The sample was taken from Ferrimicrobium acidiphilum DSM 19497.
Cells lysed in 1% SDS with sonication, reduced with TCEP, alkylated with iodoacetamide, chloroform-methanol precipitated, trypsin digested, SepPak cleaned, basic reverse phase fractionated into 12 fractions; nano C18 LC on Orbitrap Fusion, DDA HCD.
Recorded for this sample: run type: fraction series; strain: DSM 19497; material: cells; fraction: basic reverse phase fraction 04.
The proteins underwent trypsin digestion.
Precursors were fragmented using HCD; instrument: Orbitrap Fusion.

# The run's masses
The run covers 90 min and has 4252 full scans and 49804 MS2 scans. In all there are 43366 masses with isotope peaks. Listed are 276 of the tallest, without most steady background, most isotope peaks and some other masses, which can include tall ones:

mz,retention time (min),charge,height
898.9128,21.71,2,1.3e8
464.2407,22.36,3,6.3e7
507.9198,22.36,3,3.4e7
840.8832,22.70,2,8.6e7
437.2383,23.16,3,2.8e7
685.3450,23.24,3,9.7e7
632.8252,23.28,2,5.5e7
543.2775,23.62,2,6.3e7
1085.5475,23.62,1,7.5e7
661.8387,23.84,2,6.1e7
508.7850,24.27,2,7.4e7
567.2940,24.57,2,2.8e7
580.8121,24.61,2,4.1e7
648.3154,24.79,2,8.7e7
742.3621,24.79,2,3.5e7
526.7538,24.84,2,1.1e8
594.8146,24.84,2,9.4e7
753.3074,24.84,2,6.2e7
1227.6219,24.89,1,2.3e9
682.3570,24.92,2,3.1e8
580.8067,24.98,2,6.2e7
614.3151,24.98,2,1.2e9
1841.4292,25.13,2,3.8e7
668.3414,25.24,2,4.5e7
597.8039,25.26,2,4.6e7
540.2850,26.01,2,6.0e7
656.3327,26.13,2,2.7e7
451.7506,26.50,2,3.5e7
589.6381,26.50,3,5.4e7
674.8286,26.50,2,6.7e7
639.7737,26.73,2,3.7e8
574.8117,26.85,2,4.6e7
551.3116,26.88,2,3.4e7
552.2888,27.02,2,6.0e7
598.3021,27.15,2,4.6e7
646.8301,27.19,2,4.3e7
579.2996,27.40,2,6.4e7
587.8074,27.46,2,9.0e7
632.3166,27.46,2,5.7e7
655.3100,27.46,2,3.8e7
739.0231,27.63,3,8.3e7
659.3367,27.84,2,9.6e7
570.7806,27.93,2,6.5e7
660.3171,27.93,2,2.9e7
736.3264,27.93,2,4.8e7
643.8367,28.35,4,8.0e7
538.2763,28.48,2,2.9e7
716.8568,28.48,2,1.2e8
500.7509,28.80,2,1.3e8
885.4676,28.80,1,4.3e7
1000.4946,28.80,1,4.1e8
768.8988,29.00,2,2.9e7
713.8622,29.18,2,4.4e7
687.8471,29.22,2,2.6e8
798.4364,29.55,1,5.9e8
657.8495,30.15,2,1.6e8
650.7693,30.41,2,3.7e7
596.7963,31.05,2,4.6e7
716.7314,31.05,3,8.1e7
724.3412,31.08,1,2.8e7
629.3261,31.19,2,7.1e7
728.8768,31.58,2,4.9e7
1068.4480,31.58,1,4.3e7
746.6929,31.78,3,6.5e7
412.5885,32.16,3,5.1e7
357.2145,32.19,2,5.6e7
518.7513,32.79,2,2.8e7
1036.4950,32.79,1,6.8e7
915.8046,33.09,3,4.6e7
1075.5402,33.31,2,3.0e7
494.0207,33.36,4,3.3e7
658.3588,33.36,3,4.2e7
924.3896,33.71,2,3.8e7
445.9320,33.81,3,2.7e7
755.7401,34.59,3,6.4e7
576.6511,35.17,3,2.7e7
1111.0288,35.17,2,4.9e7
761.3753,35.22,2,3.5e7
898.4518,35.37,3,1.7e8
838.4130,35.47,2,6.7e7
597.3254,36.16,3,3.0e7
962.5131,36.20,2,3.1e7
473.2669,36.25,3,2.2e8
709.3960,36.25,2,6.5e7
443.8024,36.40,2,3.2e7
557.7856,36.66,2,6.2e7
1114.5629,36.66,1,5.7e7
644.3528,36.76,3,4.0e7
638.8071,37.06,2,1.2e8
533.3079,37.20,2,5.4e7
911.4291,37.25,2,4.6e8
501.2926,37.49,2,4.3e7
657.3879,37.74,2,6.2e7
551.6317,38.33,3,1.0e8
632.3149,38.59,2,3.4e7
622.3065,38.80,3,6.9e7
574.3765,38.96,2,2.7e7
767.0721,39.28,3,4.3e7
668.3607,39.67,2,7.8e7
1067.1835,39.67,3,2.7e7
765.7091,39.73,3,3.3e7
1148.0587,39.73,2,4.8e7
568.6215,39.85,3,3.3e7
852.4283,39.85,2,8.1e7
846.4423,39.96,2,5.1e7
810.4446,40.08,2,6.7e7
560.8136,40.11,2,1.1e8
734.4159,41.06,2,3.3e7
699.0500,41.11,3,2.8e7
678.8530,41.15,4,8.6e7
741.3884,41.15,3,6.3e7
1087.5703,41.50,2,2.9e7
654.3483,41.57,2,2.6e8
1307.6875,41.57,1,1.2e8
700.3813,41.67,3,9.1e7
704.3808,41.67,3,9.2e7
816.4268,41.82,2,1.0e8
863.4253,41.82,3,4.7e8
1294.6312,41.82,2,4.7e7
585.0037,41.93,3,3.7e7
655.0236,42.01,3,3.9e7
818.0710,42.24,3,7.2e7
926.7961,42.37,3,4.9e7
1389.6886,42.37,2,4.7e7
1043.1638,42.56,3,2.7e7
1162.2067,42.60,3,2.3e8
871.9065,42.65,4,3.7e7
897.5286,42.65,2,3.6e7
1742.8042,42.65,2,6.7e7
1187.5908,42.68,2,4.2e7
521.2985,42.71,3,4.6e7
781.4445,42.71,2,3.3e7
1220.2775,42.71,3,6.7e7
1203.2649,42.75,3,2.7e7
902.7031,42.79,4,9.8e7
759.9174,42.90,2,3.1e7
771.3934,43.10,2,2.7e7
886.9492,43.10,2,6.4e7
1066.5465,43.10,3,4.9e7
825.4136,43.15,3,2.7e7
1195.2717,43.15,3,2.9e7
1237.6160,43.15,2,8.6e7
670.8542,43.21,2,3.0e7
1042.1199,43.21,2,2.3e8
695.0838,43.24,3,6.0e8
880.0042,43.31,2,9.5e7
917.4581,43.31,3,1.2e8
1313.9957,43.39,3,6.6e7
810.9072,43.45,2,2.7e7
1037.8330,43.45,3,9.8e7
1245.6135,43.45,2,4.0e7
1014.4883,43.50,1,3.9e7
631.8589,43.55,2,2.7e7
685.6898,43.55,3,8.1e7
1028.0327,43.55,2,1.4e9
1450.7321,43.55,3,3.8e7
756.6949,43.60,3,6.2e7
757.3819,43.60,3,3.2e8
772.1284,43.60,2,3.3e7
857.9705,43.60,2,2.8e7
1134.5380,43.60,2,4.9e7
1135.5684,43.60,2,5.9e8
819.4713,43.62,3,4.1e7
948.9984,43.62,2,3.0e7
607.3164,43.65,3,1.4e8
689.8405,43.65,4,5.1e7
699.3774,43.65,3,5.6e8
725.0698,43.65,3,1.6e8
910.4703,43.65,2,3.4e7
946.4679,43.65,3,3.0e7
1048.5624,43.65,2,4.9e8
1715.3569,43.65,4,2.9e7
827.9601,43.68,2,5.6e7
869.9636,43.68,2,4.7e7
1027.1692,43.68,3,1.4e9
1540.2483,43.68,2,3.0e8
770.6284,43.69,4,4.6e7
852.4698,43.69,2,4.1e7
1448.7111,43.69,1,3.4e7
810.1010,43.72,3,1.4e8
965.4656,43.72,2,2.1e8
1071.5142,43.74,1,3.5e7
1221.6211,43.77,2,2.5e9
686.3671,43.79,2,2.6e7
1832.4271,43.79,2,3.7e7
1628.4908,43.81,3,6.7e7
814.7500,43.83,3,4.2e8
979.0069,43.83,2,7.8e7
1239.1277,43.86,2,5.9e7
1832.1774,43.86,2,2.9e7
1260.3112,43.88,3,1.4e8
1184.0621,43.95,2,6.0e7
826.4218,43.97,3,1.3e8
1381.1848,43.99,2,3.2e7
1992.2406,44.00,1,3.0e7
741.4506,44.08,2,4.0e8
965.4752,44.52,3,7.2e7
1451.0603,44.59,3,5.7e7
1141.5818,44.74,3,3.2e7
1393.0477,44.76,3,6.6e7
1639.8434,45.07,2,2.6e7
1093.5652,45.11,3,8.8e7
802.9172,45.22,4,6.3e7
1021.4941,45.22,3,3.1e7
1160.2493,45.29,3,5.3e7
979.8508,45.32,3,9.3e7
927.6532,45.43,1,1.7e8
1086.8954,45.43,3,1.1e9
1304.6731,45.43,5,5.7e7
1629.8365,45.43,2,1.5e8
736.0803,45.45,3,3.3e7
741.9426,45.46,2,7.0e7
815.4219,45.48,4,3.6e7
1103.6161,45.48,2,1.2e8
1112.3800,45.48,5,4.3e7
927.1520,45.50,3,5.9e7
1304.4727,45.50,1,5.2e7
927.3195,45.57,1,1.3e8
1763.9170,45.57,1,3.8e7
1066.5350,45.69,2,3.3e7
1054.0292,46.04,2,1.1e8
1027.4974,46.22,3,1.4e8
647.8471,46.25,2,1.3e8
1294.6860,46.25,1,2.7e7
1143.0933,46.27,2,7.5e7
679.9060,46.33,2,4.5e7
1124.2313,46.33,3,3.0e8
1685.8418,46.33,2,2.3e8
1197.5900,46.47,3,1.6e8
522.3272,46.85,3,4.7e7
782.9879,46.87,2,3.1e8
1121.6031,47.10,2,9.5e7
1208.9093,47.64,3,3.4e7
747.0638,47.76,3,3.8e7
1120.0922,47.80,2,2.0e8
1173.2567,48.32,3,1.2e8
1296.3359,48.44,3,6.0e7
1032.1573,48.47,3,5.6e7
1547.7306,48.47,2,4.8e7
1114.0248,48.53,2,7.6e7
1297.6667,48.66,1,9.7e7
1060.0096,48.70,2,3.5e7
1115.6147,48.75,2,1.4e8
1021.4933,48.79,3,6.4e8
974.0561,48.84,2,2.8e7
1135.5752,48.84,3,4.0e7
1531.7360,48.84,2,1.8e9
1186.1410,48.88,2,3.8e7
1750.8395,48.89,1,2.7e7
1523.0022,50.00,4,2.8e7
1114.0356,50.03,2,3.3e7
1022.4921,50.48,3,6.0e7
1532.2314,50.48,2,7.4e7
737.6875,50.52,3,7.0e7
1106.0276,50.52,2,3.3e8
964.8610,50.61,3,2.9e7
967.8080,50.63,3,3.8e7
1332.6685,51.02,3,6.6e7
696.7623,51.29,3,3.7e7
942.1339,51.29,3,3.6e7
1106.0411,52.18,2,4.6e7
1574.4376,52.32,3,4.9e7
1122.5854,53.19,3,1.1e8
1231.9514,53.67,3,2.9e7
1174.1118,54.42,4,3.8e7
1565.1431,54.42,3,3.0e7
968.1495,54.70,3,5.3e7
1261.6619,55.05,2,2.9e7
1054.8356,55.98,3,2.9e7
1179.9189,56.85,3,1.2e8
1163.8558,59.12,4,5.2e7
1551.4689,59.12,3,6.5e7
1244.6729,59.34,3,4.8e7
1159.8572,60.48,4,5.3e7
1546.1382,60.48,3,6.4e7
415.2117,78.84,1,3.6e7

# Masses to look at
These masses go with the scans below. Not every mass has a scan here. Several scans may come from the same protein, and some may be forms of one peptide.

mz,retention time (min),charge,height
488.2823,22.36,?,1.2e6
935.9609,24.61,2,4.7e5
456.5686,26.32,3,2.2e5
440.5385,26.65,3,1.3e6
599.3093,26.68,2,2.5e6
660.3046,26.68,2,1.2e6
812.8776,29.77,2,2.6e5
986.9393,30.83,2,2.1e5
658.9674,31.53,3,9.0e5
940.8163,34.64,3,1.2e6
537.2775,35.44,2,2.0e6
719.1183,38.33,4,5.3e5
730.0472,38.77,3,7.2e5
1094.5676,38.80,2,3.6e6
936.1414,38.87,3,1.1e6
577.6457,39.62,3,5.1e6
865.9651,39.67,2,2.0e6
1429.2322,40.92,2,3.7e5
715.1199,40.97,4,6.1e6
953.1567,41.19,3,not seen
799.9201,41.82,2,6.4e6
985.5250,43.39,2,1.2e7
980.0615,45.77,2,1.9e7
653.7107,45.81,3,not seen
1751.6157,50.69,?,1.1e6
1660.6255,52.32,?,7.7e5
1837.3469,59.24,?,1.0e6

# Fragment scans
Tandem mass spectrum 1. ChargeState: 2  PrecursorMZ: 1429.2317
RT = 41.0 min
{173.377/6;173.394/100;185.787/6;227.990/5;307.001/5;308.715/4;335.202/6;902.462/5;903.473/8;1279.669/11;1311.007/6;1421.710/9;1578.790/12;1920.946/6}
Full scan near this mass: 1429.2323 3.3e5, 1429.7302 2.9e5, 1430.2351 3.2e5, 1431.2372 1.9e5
Possible peptides: {"VTHTLHVDSFGLGVDPVTGMLYVTNGK": "60%", "anything else": "40%"}
Protein: YncE family protein (FEAC_11740, A0A0D8FUT1), if the peptide is right
Marked peaks: b8 at 903.473, y12 at 1279.669, b15 at 1578.790

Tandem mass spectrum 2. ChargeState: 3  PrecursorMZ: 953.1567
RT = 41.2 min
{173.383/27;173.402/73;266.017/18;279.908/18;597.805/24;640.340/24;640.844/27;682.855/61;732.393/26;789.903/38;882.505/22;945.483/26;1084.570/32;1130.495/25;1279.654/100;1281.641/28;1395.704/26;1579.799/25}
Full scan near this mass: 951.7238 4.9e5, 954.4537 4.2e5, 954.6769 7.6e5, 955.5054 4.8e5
Possible peptides: {"VTHTLHVDSFGLGVDPVTGMLYVTNGK": "60%", "anything else": "40%"}
Protein: YncE family protein (FEAC_11740, A0A0D8FUT1), if the peptide is right
Marked peaks: b11++ at 597.805, y12++ at 640.340, y12++ iso1 at 640.844, b13++ at 682.855, b14++ at 732.393, b15++ at 789.903, y12 at 1279.654

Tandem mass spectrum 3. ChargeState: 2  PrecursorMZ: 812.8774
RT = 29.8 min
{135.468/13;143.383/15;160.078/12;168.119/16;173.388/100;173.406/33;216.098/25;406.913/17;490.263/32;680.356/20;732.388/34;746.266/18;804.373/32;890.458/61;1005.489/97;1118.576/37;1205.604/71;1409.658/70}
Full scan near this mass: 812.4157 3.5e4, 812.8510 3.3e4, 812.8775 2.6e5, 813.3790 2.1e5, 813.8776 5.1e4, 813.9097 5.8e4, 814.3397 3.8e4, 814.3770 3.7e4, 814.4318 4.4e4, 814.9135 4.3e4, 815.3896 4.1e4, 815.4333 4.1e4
Possible peptides: {"SQGM[+15.9949]SLDSAEIDLSR": "99%"}
Protein: ATP-dependent RecD-like DNA helicase (recD2, A0A0D8FR69)
Marked peaks: b2 at 216.098, y4 at 490.263, y6 at 732.388, prec-NH3++ at 804.373, y8 at 890.458, y9 at 1005.489, y10 at 1118.576, y11 at 1205.604, y13 at 1409.658

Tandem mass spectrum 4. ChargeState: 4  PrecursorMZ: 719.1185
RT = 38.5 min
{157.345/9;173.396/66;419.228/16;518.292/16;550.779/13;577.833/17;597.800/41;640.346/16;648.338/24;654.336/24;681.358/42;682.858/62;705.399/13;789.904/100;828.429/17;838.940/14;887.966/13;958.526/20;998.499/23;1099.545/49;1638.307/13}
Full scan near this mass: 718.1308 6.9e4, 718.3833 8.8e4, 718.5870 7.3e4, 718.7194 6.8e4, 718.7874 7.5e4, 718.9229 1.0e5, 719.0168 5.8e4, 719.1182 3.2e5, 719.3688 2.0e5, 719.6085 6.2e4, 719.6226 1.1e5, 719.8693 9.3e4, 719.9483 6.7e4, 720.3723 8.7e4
Possible peptides: {"VTHTLHVDSFGLGVDPVTGM[+15.9949]LYVTNGK": "90%"}
Protein: YncE family protein (FEAC_11740, A0A0D8FUT1)
Marked peaks: y4 at 419.228, y5 at 518.292, b11++ at 597.800, y12++ at 648.338, b12++ at 654.336, y6 at 681.358, b13++ at 682.858, b15++ at 789.904, b17++ at 887.966, y9 at 998.499, y10 at 1099.545

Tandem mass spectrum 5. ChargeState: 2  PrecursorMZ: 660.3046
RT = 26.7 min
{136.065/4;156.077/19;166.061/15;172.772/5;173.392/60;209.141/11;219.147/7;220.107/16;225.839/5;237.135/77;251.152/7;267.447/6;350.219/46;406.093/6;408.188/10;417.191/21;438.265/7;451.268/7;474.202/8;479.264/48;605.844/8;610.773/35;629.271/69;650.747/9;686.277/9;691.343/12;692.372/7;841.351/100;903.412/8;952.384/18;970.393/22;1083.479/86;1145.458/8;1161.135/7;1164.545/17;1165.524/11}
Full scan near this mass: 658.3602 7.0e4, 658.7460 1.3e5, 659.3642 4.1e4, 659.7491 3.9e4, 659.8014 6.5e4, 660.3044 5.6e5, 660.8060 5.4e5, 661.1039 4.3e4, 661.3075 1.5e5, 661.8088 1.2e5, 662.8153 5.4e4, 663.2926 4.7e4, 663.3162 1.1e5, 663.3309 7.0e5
Possible peptides: {"VHLEPDPDGGFH": "99%"}
Protein: Peroxiredoxin OsmC (osmC, A0A0D8FQ95)
Marked peaks: y1 at 156.077, a2 at 209.141, b2 at 237.135, internal HL at 251.152, b3 at 350.219, y4 at 417.191, a4 at 451.268, internal PDGGF at 474.202, b4 at 479.264, y11++ at 610.773, y6 at 629.271, b6 at 691.343, y8 at 841.351, y9-H2O at 952.384, y9 at 970.393, y10 at 1083.479, b11 at 1164.545

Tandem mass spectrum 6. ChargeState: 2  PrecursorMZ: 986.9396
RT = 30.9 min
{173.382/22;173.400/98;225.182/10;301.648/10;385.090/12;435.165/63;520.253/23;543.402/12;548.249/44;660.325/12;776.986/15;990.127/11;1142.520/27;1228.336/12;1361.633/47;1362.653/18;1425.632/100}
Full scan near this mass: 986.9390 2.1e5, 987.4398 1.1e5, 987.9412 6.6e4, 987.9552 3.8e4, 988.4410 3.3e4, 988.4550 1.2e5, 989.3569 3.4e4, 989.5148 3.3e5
Possible peptides: {"[-17.0265]-QHGEIPADGAEIAM[+15.9949]ESYR": "60%", "anything else": "40%"}
Protein: Baseplate J-like protein (FEAC_09190, A0A0D8FY67), if the peptide is right
Marked peaks: b4 at 435.165, a5 at 520.253, b5 at 548.249, y10 at 1142.520, y13-CH4SO at 1361.633, y13 at 1425.632

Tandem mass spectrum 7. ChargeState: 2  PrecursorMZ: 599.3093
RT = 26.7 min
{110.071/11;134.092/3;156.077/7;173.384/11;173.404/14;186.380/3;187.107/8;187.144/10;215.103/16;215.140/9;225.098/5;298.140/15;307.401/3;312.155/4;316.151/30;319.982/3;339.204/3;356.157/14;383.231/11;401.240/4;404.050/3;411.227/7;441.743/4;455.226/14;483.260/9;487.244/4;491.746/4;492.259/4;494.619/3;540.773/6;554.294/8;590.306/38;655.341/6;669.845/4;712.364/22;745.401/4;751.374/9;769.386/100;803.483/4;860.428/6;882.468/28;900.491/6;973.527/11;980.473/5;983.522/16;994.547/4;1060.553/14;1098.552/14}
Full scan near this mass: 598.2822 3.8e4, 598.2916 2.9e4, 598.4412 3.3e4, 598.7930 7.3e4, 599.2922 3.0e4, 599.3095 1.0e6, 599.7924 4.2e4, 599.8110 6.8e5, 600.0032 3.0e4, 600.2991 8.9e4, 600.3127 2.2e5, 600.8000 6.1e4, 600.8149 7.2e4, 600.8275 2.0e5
Possible peptides: {"VDTLGGTVVAEH": "99%"}
Protein: Baseplate J-like protein (FEAC_09190, A0A0D8FY67)
Marked peaks: H immonium at 110.071, y1 at 156.077, a2 at 187.107, internal TL-CO at 187.144, b2 at 215.103, internal TL at 215.140, b3-H2O at 298.140, b3 at 316.151, y3 at 356.157, b4-H2O at 411.227, y9++ at 441.743, y4 at 455.226, y10-H2O++ at 483.260, y10++ at 492.259, y11-H2O++ at 540.773, y5 at 554.294, prec-H2O++ at 590.306, y6 at 655.341, y7 at 712.364, y8-H2O at 751.374, y8 at 769.386, y9 at 882.468, y10 at 983.522, y11 at 1098.552

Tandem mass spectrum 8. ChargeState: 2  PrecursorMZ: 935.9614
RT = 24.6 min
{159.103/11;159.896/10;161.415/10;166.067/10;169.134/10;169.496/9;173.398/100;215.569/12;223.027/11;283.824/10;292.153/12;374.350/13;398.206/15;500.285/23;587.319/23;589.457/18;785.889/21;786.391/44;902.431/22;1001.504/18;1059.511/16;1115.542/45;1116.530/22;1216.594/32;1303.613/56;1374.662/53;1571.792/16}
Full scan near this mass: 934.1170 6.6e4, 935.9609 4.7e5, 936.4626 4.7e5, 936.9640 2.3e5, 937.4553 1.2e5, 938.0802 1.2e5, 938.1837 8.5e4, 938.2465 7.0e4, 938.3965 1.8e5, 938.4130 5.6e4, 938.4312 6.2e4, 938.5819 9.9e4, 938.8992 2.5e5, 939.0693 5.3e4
Possible peptides: {"VSNPVASTGGVDAESPANAK": "99%"}
Protein: Baseplate J-like protein (FEAC_09190, A0A0D8FY67)
Marked peaks: b4 at 398.206, y5 at 500.285, y6 at 587.319, y17++ at 785.889, y9 at 902.431, y10 at 1001.504, y12 at 1115.542, y13 at 1216.594, y14 at 1303.613, y15 at 1374.662

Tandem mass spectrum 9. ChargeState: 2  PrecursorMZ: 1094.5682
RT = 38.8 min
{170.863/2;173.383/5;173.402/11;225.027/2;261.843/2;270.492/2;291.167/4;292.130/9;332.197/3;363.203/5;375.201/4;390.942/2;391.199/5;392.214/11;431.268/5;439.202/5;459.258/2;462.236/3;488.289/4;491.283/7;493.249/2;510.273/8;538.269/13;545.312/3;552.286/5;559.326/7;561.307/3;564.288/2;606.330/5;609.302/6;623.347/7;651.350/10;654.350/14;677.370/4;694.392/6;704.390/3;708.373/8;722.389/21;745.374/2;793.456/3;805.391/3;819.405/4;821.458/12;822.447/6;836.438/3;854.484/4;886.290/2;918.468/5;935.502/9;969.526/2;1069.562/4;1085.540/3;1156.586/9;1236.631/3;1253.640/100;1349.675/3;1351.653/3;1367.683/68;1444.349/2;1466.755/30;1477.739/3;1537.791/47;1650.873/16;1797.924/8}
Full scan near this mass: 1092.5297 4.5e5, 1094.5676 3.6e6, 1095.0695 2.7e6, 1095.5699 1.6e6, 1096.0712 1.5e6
Possible peptides: {"YGAVFIAVNPSTNTVYVTSGK": "99%"}
Protein: YncE family protein (FEAC_11740, A0A0D8FUT1)
Marked peaks: y3 at 291.167, b3 at 292.130, internal FIA at 332.197, a4 at 363.203, internal GAVF at 375.201, b4 at 391.199, y4 at 392.214, internal AVFI at 431.268, y5 at 491.283, a5 at 510.273, b5 at 538.269, b6 at 651.350, y6 at 654.350, a7 at 694.392, b7 at 722.389, b8 at 821.458, b9-NH3 at 918.468, b9 at 935.502, y10 at 1069.562, y11 at 1156.586, y12 at 1253.640, y13-H2O at 1349.675, y13 at 1367.683, y14 at 1466.755, y15 at 1537.791, y16 at 1650.873

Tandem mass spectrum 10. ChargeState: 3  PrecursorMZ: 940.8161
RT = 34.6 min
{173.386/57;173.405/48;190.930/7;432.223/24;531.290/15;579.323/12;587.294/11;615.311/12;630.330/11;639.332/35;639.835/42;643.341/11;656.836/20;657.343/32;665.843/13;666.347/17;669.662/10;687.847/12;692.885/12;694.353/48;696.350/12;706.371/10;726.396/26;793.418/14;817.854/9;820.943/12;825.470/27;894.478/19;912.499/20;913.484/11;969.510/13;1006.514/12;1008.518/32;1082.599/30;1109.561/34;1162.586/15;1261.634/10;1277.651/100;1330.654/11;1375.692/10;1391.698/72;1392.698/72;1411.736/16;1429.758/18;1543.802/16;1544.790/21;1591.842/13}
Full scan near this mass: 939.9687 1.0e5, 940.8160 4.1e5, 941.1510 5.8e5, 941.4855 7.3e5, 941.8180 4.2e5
Possible peptides: {"VTHQLFVSGLM[+15.9949]TVNPATNTVYVNNGK": "99%"}
Protein: YncE family protein (FEAC_11740, A0A0D8FUT1)
Marked peaks: y4 at 432.223, y5 at 531.290, b5 at 579.323, b11++ at 615.311, y12-H2O++ at 630.330, y12++ at 639.332, y12++ iso1 at 639.835, b12-H2O++ at 656.836, b12-NH3++ at 657.343, b12++ at 665.843, b12++ iso1 at 666.347, y13-NH3++ at 687.847, y6 at 694.353, y13++ at 696.350, b13-H2O++ at 706.371, b6 at 726.396, y7 at 793.418, b7 at 825.470, y8 at 894.478, b8 at 912.499, b9 at 969.510, y9 at 1008.518, b10 at 1082.599, y10 at 1109.561, y11-H2O at 1162.586, y12 at 1277.651, y13 at 1391.698, y13 iso1 at 1392.698, b13-H2O at 1411.736, b13 at 1429.758, b14 at 1543.802

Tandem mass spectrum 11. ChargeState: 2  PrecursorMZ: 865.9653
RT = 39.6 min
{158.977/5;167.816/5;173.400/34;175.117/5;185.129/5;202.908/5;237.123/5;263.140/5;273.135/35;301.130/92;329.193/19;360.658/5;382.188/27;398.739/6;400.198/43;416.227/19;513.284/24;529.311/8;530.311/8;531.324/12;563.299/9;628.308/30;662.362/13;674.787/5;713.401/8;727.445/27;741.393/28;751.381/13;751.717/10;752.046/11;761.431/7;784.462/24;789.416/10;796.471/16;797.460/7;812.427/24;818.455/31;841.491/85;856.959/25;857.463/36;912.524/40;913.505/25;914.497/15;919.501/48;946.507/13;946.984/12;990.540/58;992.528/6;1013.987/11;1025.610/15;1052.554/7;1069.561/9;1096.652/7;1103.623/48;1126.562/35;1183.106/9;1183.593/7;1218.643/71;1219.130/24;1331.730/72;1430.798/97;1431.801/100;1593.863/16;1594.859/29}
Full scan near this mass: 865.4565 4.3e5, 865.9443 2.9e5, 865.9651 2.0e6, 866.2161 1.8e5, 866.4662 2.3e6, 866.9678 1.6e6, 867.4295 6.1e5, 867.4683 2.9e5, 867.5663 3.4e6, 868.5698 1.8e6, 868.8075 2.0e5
Possible peptides: {"HYVLDLATGVVSFGPR": "99%"}
Protein: Baseplate J-like protein (FEAC_09190, A0A0D8FY67)
Marked peaks: y1 at 175.117, internal LA at 185.129, internal YV at 263.140, a2 at 273.135, b2 at 301.130, y3 at 329.193, b3-H2O at 382.188, b3 at 400.198, b4 at 513.284, y5 at 563.299, b5 at 628.308, y6 at 662.362, a6 at 713.401, b6 at 741.393, y7 at 761.431, b7 at 812.427, y8 at 818.455, prec-H2O++ at 856.959, prec-H2O++ iso1 at 857.463, y9 at 919.501, y10 at 990.540, b10 at 1069.561, y11 at 1103.623, y12 at 1218.643, y13 at 1331.730, y14 at 1430.798, y14 iso1 at 1431.801, y15 at 1593.863, y15 iso1 at 1594.859

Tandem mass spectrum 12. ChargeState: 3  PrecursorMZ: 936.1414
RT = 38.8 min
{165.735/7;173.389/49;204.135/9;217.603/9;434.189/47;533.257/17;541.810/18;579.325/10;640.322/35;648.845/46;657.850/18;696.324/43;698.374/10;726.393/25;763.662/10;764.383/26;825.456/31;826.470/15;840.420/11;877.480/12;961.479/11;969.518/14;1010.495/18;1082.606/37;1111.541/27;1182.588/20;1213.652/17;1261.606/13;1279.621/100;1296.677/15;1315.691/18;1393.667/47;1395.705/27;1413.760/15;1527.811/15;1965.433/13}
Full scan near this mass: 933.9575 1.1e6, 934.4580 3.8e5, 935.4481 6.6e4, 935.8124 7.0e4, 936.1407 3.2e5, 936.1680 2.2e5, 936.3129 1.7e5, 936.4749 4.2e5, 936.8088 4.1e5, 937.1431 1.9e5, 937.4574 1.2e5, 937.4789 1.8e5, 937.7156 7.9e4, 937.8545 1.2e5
Compared with scan 10, the neutral mass is about 14.02 Da lighter. The peaks in common include scan 10's b5, b6, b7, b9 and b10.
Possible peptides: {"VTHQLFVSGLMTVNPATNTVYVN[+0.9840]N[+0.9840]GK": "98%"}
Protein: YncE family protein (FEAC_11740, A0A0D8FUT1)
Marked peaks: y2 at 204.135, y4 at 434.189, y5 at 533.257, b10++ at 541.810, b5 at 579.325, y12++ at 640.322, b12-H2O++ at 648.845, b12++ at 657.850, y6 at 696.324, b13-H2O++ at 698.374, b6 at 726.393, b7 at 825.456, b9 at 969.518, y9 at 1010.495, b10 at 1082.606, y10 at 1111.541, b11 at 1213.652, y12-H2O at 1261.606, y12 at 1279.621, b12-H2O at 1296.677, y13 at 1393.667, b13 at 1413.760, b14 at 1527.811

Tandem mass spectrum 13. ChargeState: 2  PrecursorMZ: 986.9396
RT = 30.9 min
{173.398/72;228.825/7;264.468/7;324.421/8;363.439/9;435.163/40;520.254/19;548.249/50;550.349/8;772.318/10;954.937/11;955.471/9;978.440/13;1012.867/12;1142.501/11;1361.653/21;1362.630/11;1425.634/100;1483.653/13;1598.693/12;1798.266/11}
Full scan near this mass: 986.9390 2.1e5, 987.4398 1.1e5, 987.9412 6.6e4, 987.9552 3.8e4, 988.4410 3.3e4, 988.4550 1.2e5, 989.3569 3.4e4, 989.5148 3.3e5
Possible peptides: {"[-17.0265]-QHGEIPADGAEIAM[+15.9949]ESYR": "60%", "anything else": "40%"}
Protein: Baseplate J-like protein (FEAC_09190, A0A0D8FY67), if the peptide is right
Marked peaks: b4 at 435.163, a5 at 520.254, b5 at 548.249, prec-CH4SO++ at 954.937, prec-NH3++ at 978.440, y10 at 1142.501, y13 at 1425.634

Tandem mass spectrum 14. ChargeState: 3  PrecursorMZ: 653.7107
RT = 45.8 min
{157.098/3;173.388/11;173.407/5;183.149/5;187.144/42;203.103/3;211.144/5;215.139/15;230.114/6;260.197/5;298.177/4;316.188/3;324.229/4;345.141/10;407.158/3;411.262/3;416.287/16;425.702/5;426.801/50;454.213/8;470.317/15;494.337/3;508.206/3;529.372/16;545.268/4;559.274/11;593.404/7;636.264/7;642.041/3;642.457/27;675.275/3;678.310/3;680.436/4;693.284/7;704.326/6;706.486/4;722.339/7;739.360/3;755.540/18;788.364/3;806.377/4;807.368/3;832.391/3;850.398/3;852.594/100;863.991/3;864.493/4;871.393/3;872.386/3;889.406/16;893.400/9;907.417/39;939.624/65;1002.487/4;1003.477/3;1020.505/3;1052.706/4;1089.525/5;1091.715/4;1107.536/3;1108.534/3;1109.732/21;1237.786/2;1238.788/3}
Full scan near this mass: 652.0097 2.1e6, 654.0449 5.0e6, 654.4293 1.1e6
Possible peptides: {"TITQDYQGLSPLLIGVLK": "99%"}
Protein: Hypoxanthine phosphoribosyltransferase (hpt, A0A0D8FUN1)
Marked peaks: internal GV at 157.098, internal PL-CO at 183.149, a2 at 187.144, internal PL at 211.144, b2 at 215.139, internal TQ at 230.114, y2 at 260.197, b3-H2O at 298.177, b3 at 316.188, internal PLL at 324.229, internal TQD at 345.141, internal QDY at 407.158, internal LSPL at 411.262, y4 at 416.287, y8++ at 426.801, y9++ at 470.317, internal PLLIG at 494.337, internal TQDY at 508.206, y5 at 529.372, b5 at 559.274, internal PLLIGV at 593.404, y6 at 642.457, b6-H2O at 704.326, b6 at 722.339, y7 at 755.540, b7-H2O at 832.391, b7 at 850.398, y8 at 852.594, y16-H2O++ at 863.991, y16-NH3++ at 864.493, b8-H2O at 889.406, b8 at 907.417, y9 at 939.624, b9-H2O at 1002.487, b9-NH3 at 1003.477, b9 at 1020.505, y10 at 1052.706, b10-H2O at 1089.525, y11-H2O at 1091.715, b10 at 1107.536, b10 iso1 at 1108.534, y11 at 1109.732, y12 at 1237.786, y12 iso1 at 1238.788

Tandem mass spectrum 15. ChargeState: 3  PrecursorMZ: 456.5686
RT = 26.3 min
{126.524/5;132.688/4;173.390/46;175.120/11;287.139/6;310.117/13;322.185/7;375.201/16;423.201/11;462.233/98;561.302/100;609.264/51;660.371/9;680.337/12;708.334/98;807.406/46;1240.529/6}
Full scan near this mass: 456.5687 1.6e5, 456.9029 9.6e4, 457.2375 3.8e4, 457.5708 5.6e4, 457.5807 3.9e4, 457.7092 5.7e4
Possible peptides: {"DGHLGEVVVSAER": "99%"}
Protein: Hypoxanthine phosphoribosyltransferase (hpt, A0A0D8FUN1)
Marked peaks: y1 at 175.120, y2-NH3 at 287.139, b3 at 310.117, y3 at 375.201, b4 at 423.201, y4 at 462.233, y5 at 561.302, b6 at 609.264, y6 at 660.371, a7 at 680.337, b7 at 708.334, b8 at 807.406

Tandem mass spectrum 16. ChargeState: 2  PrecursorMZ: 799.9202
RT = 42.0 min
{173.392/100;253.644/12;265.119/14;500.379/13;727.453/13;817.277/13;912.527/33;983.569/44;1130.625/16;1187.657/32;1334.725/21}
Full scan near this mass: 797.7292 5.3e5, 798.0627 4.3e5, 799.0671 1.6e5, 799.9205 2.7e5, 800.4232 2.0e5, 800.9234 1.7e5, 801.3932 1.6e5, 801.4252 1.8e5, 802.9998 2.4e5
Possible peptides: {"TYFGFANPLGGSVIR": "90%"}
Protein: Baseplate J-like protein (FEAC_09190, A0A0D8FY67)
Marked peaks: b2 at 265.119, y9 at 912.527, y10 at 983.569, y11 at 1130.625, y12 at 1187.657, y13 at 1334.725

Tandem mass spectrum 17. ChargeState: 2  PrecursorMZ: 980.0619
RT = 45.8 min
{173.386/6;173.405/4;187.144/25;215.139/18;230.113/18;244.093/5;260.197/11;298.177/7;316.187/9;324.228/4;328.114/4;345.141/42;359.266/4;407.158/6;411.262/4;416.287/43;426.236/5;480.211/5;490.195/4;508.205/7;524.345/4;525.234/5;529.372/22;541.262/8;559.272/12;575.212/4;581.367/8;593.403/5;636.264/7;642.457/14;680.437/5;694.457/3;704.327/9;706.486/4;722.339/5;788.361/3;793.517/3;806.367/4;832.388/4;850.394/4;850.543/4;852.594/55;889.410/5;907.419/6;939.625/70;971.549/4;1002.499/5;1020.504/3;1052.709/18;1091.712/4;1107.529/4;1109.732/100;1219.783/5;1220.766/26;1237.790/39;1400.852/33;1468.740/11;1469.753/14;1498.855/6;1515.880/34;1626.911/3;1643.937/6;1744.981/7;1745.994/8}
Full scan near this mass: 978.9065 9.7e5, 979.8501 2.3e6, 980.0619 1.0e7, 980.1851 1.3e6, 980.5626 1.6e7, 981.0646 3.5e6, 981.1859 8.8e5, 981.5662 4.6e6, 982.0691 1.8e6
Same neutral mass as scan 14, at another charge and at about the same time. The peaks in common include scan 14's y4, y5, y6, y8, y9, y10, y11 and y12.
Possible peptides: {"TITQDYQGLSPLLIGVLK": "99%"}
Protein: Hypoxanthine phosphoribosyltransferase (hpt, A0A0D8FUN1)
Marked peaks: a2 at 187.144, b2 at 215.139, internal TQ at 230.113, internal QD at 244.093, y2 at 260.197, b3-H2O at 298.177, b3 at 316.187, internal PLL at 324.228, internal TQD at 345.141, y3 at 359.266, internal QDY at 407.158, internal LSPL at 411.262, y4 at 416.287, b4-H2O at 426.236, internal TQDY at 508.205, y5 at 529.372, b5-H2O at 541.262, b5 at 559.272, internal PLLIGV at 593.403, y6 at 642.457, b6-H2O at 704.327, b6 at 722.339, b7-H2O at 832.388, b7 at 850.394, y8 at 852.594, b8-H2O at 889.410, b8 at 907.419, y9 at 939.625, prec-NH3++ at 971.549, b9-H2O at 1002.499, b9 at 1020.504, y10 at 1052.709, y11-H2O at 1091.712, b10 at 1107.529, y11 at 1109.732, y12-H2O at 1219.783, y12-NH3 at 1220.766, y12 at 1237.790, y13 at 1400.852, y14-NH3 at 1498.855, y14 at 1515.880, y15-NH3 at 1626.911, y15 at 1643.937, y16 at 1744.981, y16 iso1 at 1745.994

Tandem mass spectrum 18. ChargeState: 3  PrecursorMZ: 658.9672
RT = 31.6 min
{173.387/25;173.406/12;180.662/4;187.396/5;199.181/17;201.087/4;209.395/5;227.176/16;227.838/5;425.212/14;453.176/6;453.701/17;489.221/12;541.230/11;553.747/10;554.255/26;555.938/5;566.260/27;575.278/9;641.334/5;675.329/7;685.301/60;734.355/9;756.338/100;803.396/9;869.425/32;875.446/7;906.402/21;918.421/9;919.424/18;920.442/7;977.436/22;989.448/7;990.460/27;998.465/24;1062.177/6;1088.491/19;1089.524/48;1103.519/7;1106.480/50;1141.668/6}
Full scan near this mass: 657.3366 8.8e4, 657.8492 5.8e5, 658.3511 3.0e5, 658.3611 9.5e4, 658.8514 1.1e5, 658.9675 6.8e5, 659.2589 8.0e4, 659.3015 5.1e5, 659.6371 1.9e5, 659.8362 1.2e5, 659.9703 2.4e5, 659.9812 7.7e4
Possible peptides: {"Q[+0.9840]HGEIPADGAEIAMESYR": "95%"}
Protein: Baseplate J-like protein (FEAC_09190, A0A0D8FY67)
Marked peaks: internal AE at 201.087, y3 at 425.212, b4 at 453.176, b9++ at 453.701, b10++ at 489.221, internal PADGAE at 541.230, b11++ at 553.747, y4 at 554.255, b5 at 566.260, y5 at 685.301, b7 at 734.355, y6 at 756.338, y7 at 869.425, b9 at 906.402, b10 at 977.436, y8 at 998.465, b11 at 1106.480

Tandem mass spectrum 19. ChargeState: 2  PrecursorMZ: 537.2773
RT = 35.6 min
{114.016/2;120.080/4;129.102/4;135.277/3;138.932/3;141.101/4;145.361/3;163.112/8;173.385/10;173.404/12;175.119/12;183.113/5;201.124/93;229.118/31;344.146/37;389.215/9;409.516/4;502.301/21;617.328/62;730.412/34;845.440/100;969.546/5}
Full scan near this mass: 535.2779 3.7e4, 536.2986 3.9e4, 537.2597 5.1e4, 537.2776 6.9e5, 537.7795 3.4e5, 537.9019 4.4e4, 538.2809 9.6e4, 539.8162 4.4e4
Possible peptides: {"DLDIDLVDR": "99%"}
Protein: Hypoxanthine phosphoribosyltransferase (hpt, A0A0D8FUN1)
Marked peaks: y1 at 175.119, a2 at 201.124, b2 at 229.118, b3 at 344.146, y3 at 389.215, y4 at 502.301, y5 at 617.328, y6 at 730.412, y7 at 845.440

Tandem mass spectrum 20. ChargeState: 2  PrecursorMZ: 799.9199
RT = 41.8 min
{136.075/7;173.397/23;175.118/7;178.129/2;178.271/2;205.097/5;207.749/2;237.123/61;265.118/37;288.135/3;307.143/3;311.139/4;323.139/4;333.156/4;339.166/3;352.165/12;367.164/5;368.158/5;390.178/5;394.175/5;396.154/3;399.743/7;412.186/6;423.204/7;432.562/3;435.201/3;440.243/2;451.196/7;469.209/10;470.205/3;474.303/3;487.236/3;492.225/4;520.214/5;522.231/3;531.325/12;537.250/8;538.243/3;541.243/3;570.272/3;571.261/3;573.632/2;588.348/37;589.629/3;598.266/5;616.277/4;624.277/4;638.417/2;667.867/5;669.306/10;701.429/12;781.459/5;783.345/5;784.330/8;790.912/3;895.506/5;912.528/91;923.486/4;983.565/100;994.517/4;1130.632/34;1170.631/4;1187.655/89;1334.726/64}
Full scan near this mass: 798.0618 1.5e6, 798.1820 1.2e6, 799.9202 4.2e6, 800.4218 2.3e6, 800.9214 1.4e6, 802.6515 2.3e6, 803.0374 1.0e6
The same precursor as scan 16 and at about the same time. Shared peaks include scan 16's b2, y9, y10, y11, y12 and y13.
Possible peptides: {"TYFGFANPLGGSVIR": "99%"}
Protein: Baseplate J-like protein (FEAC_09190, A0A0D8FY67)
Marked peaks: Y immonium at 136.075, y1 at 175.118, internal FG at 205.097, a2 at 237.123, b2 at 265.118, internal YF at 311.139, internal FAN at 333.156, internal FGF at 352.165, internal YFG at 368.158, internal GFAN at 390.178, b3-H2O at 394.175, y8++ at 399.743, b3 at 412.186, internal FGFA at 423.204, b4-H2O at 451.196, b4 at 469.209, y4 at 474.303, y5 at 531.325, y6 at 588.348, b5-H2O at 598.266, b5 at 616.277, y13++ at 667.867, b6-H2O at 669.306, y7 at 701.429, y8-NH3 at 781.459, b7-H2O at 783.345, b7-NH3 at 784.330, prec-H2O++ at 790.912, y9-NH3 at 895.506, y9 at 912.528, y10 at 983.565, y11 at 1130.632, y12-NH3 at 1170.631, y12 at 1187.655, y13 at 1334.726

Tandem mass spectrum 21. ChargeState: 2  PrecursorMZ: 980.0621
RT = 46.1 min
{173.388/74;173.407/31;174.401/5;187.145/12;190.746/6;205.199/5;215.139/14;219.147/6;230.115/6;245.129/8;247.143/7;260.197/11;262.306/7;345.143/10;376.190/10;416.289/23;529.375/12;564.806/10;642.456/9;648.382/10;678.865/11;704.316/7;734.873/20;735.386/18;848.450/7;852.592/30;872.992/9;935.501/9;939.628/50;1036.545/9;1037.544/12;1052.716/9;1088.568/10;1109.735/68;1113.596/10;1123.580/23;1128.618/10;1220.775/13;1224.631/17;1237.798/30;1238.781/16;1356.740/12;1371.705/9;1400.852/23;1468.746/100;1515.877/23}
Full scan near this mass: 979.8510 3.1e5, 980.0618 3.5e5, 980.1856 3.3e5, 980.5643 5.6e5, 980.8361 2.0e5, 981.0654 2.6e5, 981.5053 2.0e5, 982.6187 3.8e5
The same precursor as scan 17 and at about the same time. Shared peaks include that scan's y6, y8, y9, y10, y11, y12, y13 and y14.
Possible peptides: {"TITQDYQGLSPLLIGVLK": "99%"}
Protein: Hypoxanthine phosphoribosyltransferase (hpt, A0A0D8FUN1)
Marked peaks: a2 at 187.145, b2 at 215.139, internal TQ at 230.115, y2 at 260.197, internal TQD at 345.143, y4 at 416.289, y5 at 529.375, y6 at 642.456, b6-H2O at 704.316, y8 at 852.592, y16++ at 872.992, y9 at 939.628, y10 at 1052.716, y11 at 1109.735, y12-NH3 at 1220.775, y12 at 1237.798, y13 at 1400.852, y14 at 1515.877

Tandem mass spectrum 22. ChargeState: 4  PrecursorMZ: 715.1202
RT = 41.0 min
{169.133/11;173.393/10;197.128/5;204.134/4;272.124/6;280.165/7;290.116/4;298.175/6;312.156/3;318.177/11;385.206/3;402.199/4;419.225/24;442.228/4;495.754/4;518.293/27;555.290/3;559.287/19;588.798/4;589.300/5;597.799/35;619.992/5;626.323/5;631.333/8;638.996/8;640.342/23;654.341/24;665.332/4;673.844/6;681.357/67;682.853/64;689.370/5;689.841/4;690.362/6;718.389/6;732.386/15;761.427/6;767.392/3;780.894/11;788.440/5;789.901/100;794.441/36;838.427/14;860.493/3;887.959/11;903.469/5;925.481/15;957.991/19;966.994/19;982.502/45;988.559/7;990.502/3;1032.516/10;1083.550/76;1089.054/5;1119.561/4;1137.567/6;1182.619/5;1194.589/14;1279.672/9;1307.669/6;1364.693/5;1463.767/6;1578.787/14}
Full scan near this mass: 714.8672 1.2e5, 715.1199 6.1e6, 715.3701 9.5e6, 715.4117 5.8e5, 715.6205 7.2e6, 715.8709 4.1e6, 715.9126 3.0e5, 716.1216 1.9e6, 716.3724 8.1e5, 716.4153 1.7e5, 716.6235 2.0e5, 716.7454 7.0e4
Against scan 4, the neutral mass is about 15.99 Da lighter. Recurring here: scan 4's b11++, b12++, b13++, b15++, b17++, y4, y5 and y6. Moved by the same mass, divided by the ion's charge: scan 4's y9 to 982.502, y10 to 1083.550, y12++ to 640.342.
Possible peptides: {"VTHTLHVDSFGLGVDPVTGMLYVTNGK": "99%"}
Protein: YncE family protein (FEAC_11740, A0A0D8FUT1)
Marked peaks: internal PV-CO at 169.133, internal PV at 197.128, y2 at 204.134, internal GVD at 272.124, internal PVT-H2O at 280.165, internal TGM at 290.116, internal PVT at 298.175, internal VDP at 312.156, y3 at 318.177, internal LGVD at 385.206, y4-NH3 at 402.199, y4 at 419.225, b9++ at 495.754, y5 at 518.293, b16+++ at 559.287, b11-H2O++ at 588.798, b11-H2O++ iso1 at 589.300, b11++ at 597.799, y12-H2O++ at 631.333, y12++ at 640.342, b12++ at 654.341, b13-H2O++ at 673.844, y6 at 681.357, b13++ at 682.853, b6 at 689.370, b14++ at 732.386, b15-H2O++ at 780.894, b7 at 788.440, b15++ at 789.901, y7 at 794.441, b16++ at 838.427, b17++ at 887.959, b8 at 903.469, y8 at 925.481, b19-H2O++ at 957.991, b19++ at 966.994, y9 at 982.502, b9 at 990.502, b20++ at 1032.516, y10 at 1083.550, b21++ at 1089.054, b10-H2O at 1119.561, b10 at 1137.567, y11 at 1182.619, b11 at 1194.589, y12 at 1279.672, b12 at 1307.669, b13 at 1364.693, b14 at 1463.767, b15 at 1578.787

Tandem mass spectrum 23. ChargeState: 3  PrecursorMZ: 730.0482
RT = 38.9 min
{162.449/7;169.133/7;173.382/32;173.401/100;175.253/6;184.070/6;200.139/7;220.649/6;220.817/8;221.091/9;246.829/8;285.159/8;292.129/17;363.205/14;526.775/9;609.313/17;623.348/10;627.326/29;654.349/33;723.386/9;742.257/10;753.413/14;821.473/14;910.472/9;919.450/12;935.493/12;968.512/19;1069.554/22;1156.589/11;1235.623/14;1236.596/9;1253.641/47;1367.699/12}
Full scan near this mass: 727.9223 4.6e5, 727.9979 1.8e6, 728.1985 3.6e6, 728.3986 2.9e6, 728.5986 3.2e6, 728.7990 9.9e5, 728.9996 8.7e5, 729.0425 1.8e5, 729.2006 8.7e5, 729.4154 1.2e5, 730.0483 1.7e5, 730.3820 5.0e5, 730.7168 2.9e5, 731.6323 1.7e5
The same neutral mass as scan 9, in a different charge state and at about the same time. Recurring here: that scan's b3, b9, y6, y10, y11, y12 and y13.
Possible peptides: {"YGAVFIAVNPSTNTVYVTSGK": "90%"}
Protein: YncE family protein (FEAC_11740, A0A0D8FUT1)
Marked peaks: b2 at 221.091, internal AVN at 285.159, b3 at 292.129, y10-NH3++ at 526.775, y12++ at 627.326, y6 at 654.349, y7 at 753.413, b9 at 935.493, y9 at 968.512, y10 at 1069.554, y11 at 1156.589, y12-H2O at 1235.623, y12-NH3 at 1236.596, y12 at 1253.641, y13 at 1367.699

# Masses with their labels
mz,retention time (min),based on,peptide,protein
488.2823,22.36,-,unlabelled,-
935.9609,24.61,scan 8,VSNPVASTGGVDAESPANAK,Baseplate J-like protein (A0A0D8FY67)
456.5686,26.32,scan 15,DGHLGEVVVSAER,hpt
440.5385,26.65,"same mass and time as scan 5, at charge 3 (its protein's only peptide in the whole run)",VHLEPDPDGGFH,osmC (rests on one peptide)
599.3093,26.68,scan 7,VDTLGGTVVAEH,Baseplate J-like protein (A0A0D8FY67)
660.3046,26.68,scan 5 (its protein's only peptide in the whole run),VHLEPDPDGGFH,osmC (rests on one peptide)
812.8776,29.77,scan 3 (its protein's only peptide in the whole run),SQGM[+15.9949]SLDSAEIDLSR,recD2 (rests on one peptide)
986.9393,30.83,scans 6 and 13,[-17.0265]-QHGEIPADGAEIAM[+15.9949]ESYR (uncertain),"Baseplate J-like protein (A0A0D8FY67), if the peptide is right"
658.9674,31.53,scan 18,Q[+0.9840]HGEIPADGAEIAMESYR,Baseplate J-like protein (A0A0D8FY67)
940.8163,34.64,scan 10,VTHQLFVSGLM[+15.9949]TVNPATNTVYVNNGK,YncE family protein (A0A0D8FUT1)
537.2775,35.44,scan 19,DLDIDLVDR,hpt
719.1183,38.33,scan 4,VTHTLHVDSFGLGVDPVTGM[+15.9949]LYVTNGK,YncE family protein (A0A0D8FUT1)
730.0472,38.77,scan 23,YGAVFIAVNPSTNTVYVTSGK,YncE family protein (A0A0D8FUT1)
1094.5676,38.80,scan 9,YGAVFIAVNPSTNTVYVTSGK,YncE family protein (A0A0D8FUT1)
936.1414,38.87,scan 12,VTHQLFVSGLMTVNPATNTVYVN[+0.9840]N[+0.9840]GK,YncE family protein (A0A0D8FUT1)
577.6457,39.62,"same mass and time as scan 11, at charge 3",HYVLDLATGVVSFGPR,Baseplate J-like protein (A0A0D8FY67)
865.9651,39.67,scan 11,HYVLDLATGVVSFGPR,Baseplate J-like protein (A0A0D8FY67)
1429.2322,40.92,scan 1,VTHTLHVDSFGLGVDPVTGMLYVTNGK (uncertain),"YncE family protein (A0A0D8FUT1), if the peptide is right"
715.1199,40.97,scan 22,VTHTLHVDSFGLGVDPVTGMLYVTNGK,YncE family protein (A0A0D8FUT1)
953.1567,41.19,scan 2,VTHTLHVDSFGLGVDPVTGMLYVTNGK (uncertain),"YncE family protein (A0A0D8FUT1), if the peptide is right"
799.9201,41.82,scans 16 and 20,TYFGFANPLGGSVIR,Baseplate J-like protein (A0A0D8FY67)
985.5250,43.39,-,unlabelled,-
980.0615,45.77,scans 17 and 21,TITQDYQGLSPLLIGVLK,hpt
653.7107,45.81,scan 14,TITQDYQGLSPLLIGVLK,hpt
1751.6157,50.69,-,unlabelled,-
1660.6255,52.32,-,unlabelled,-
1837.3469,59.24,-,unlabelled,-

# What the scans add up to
- Scans 4, 9, 10, 12, 22 and 23: 3 peptides of YncE family protein (FEAC_11740, A0A0D8FUT1). These scans cover residues 92-118, 138-158 and 263-288 of its 392 residues. Scans 1 and 2 may belong here too.
- Scans 7, 8, 11, 16, 18 and 20: 5 peptides of Baseplate J-like protein (FEAC_09190, A0A0D8FY67). These scans cover residues 175-189, 283-294, 356-371, 381-398 and 425-444 of its 649 residues. Scans 6 and 13 may belong here too.
- Scans 14, 15, 17, 19 and 21: 3 peptides of Hypoxanthine phosphoribosyltransferase (hpt, A0A0D8FUN1). These scans cover residues 7-19, 30-47 and 89-97 of its 181 residues.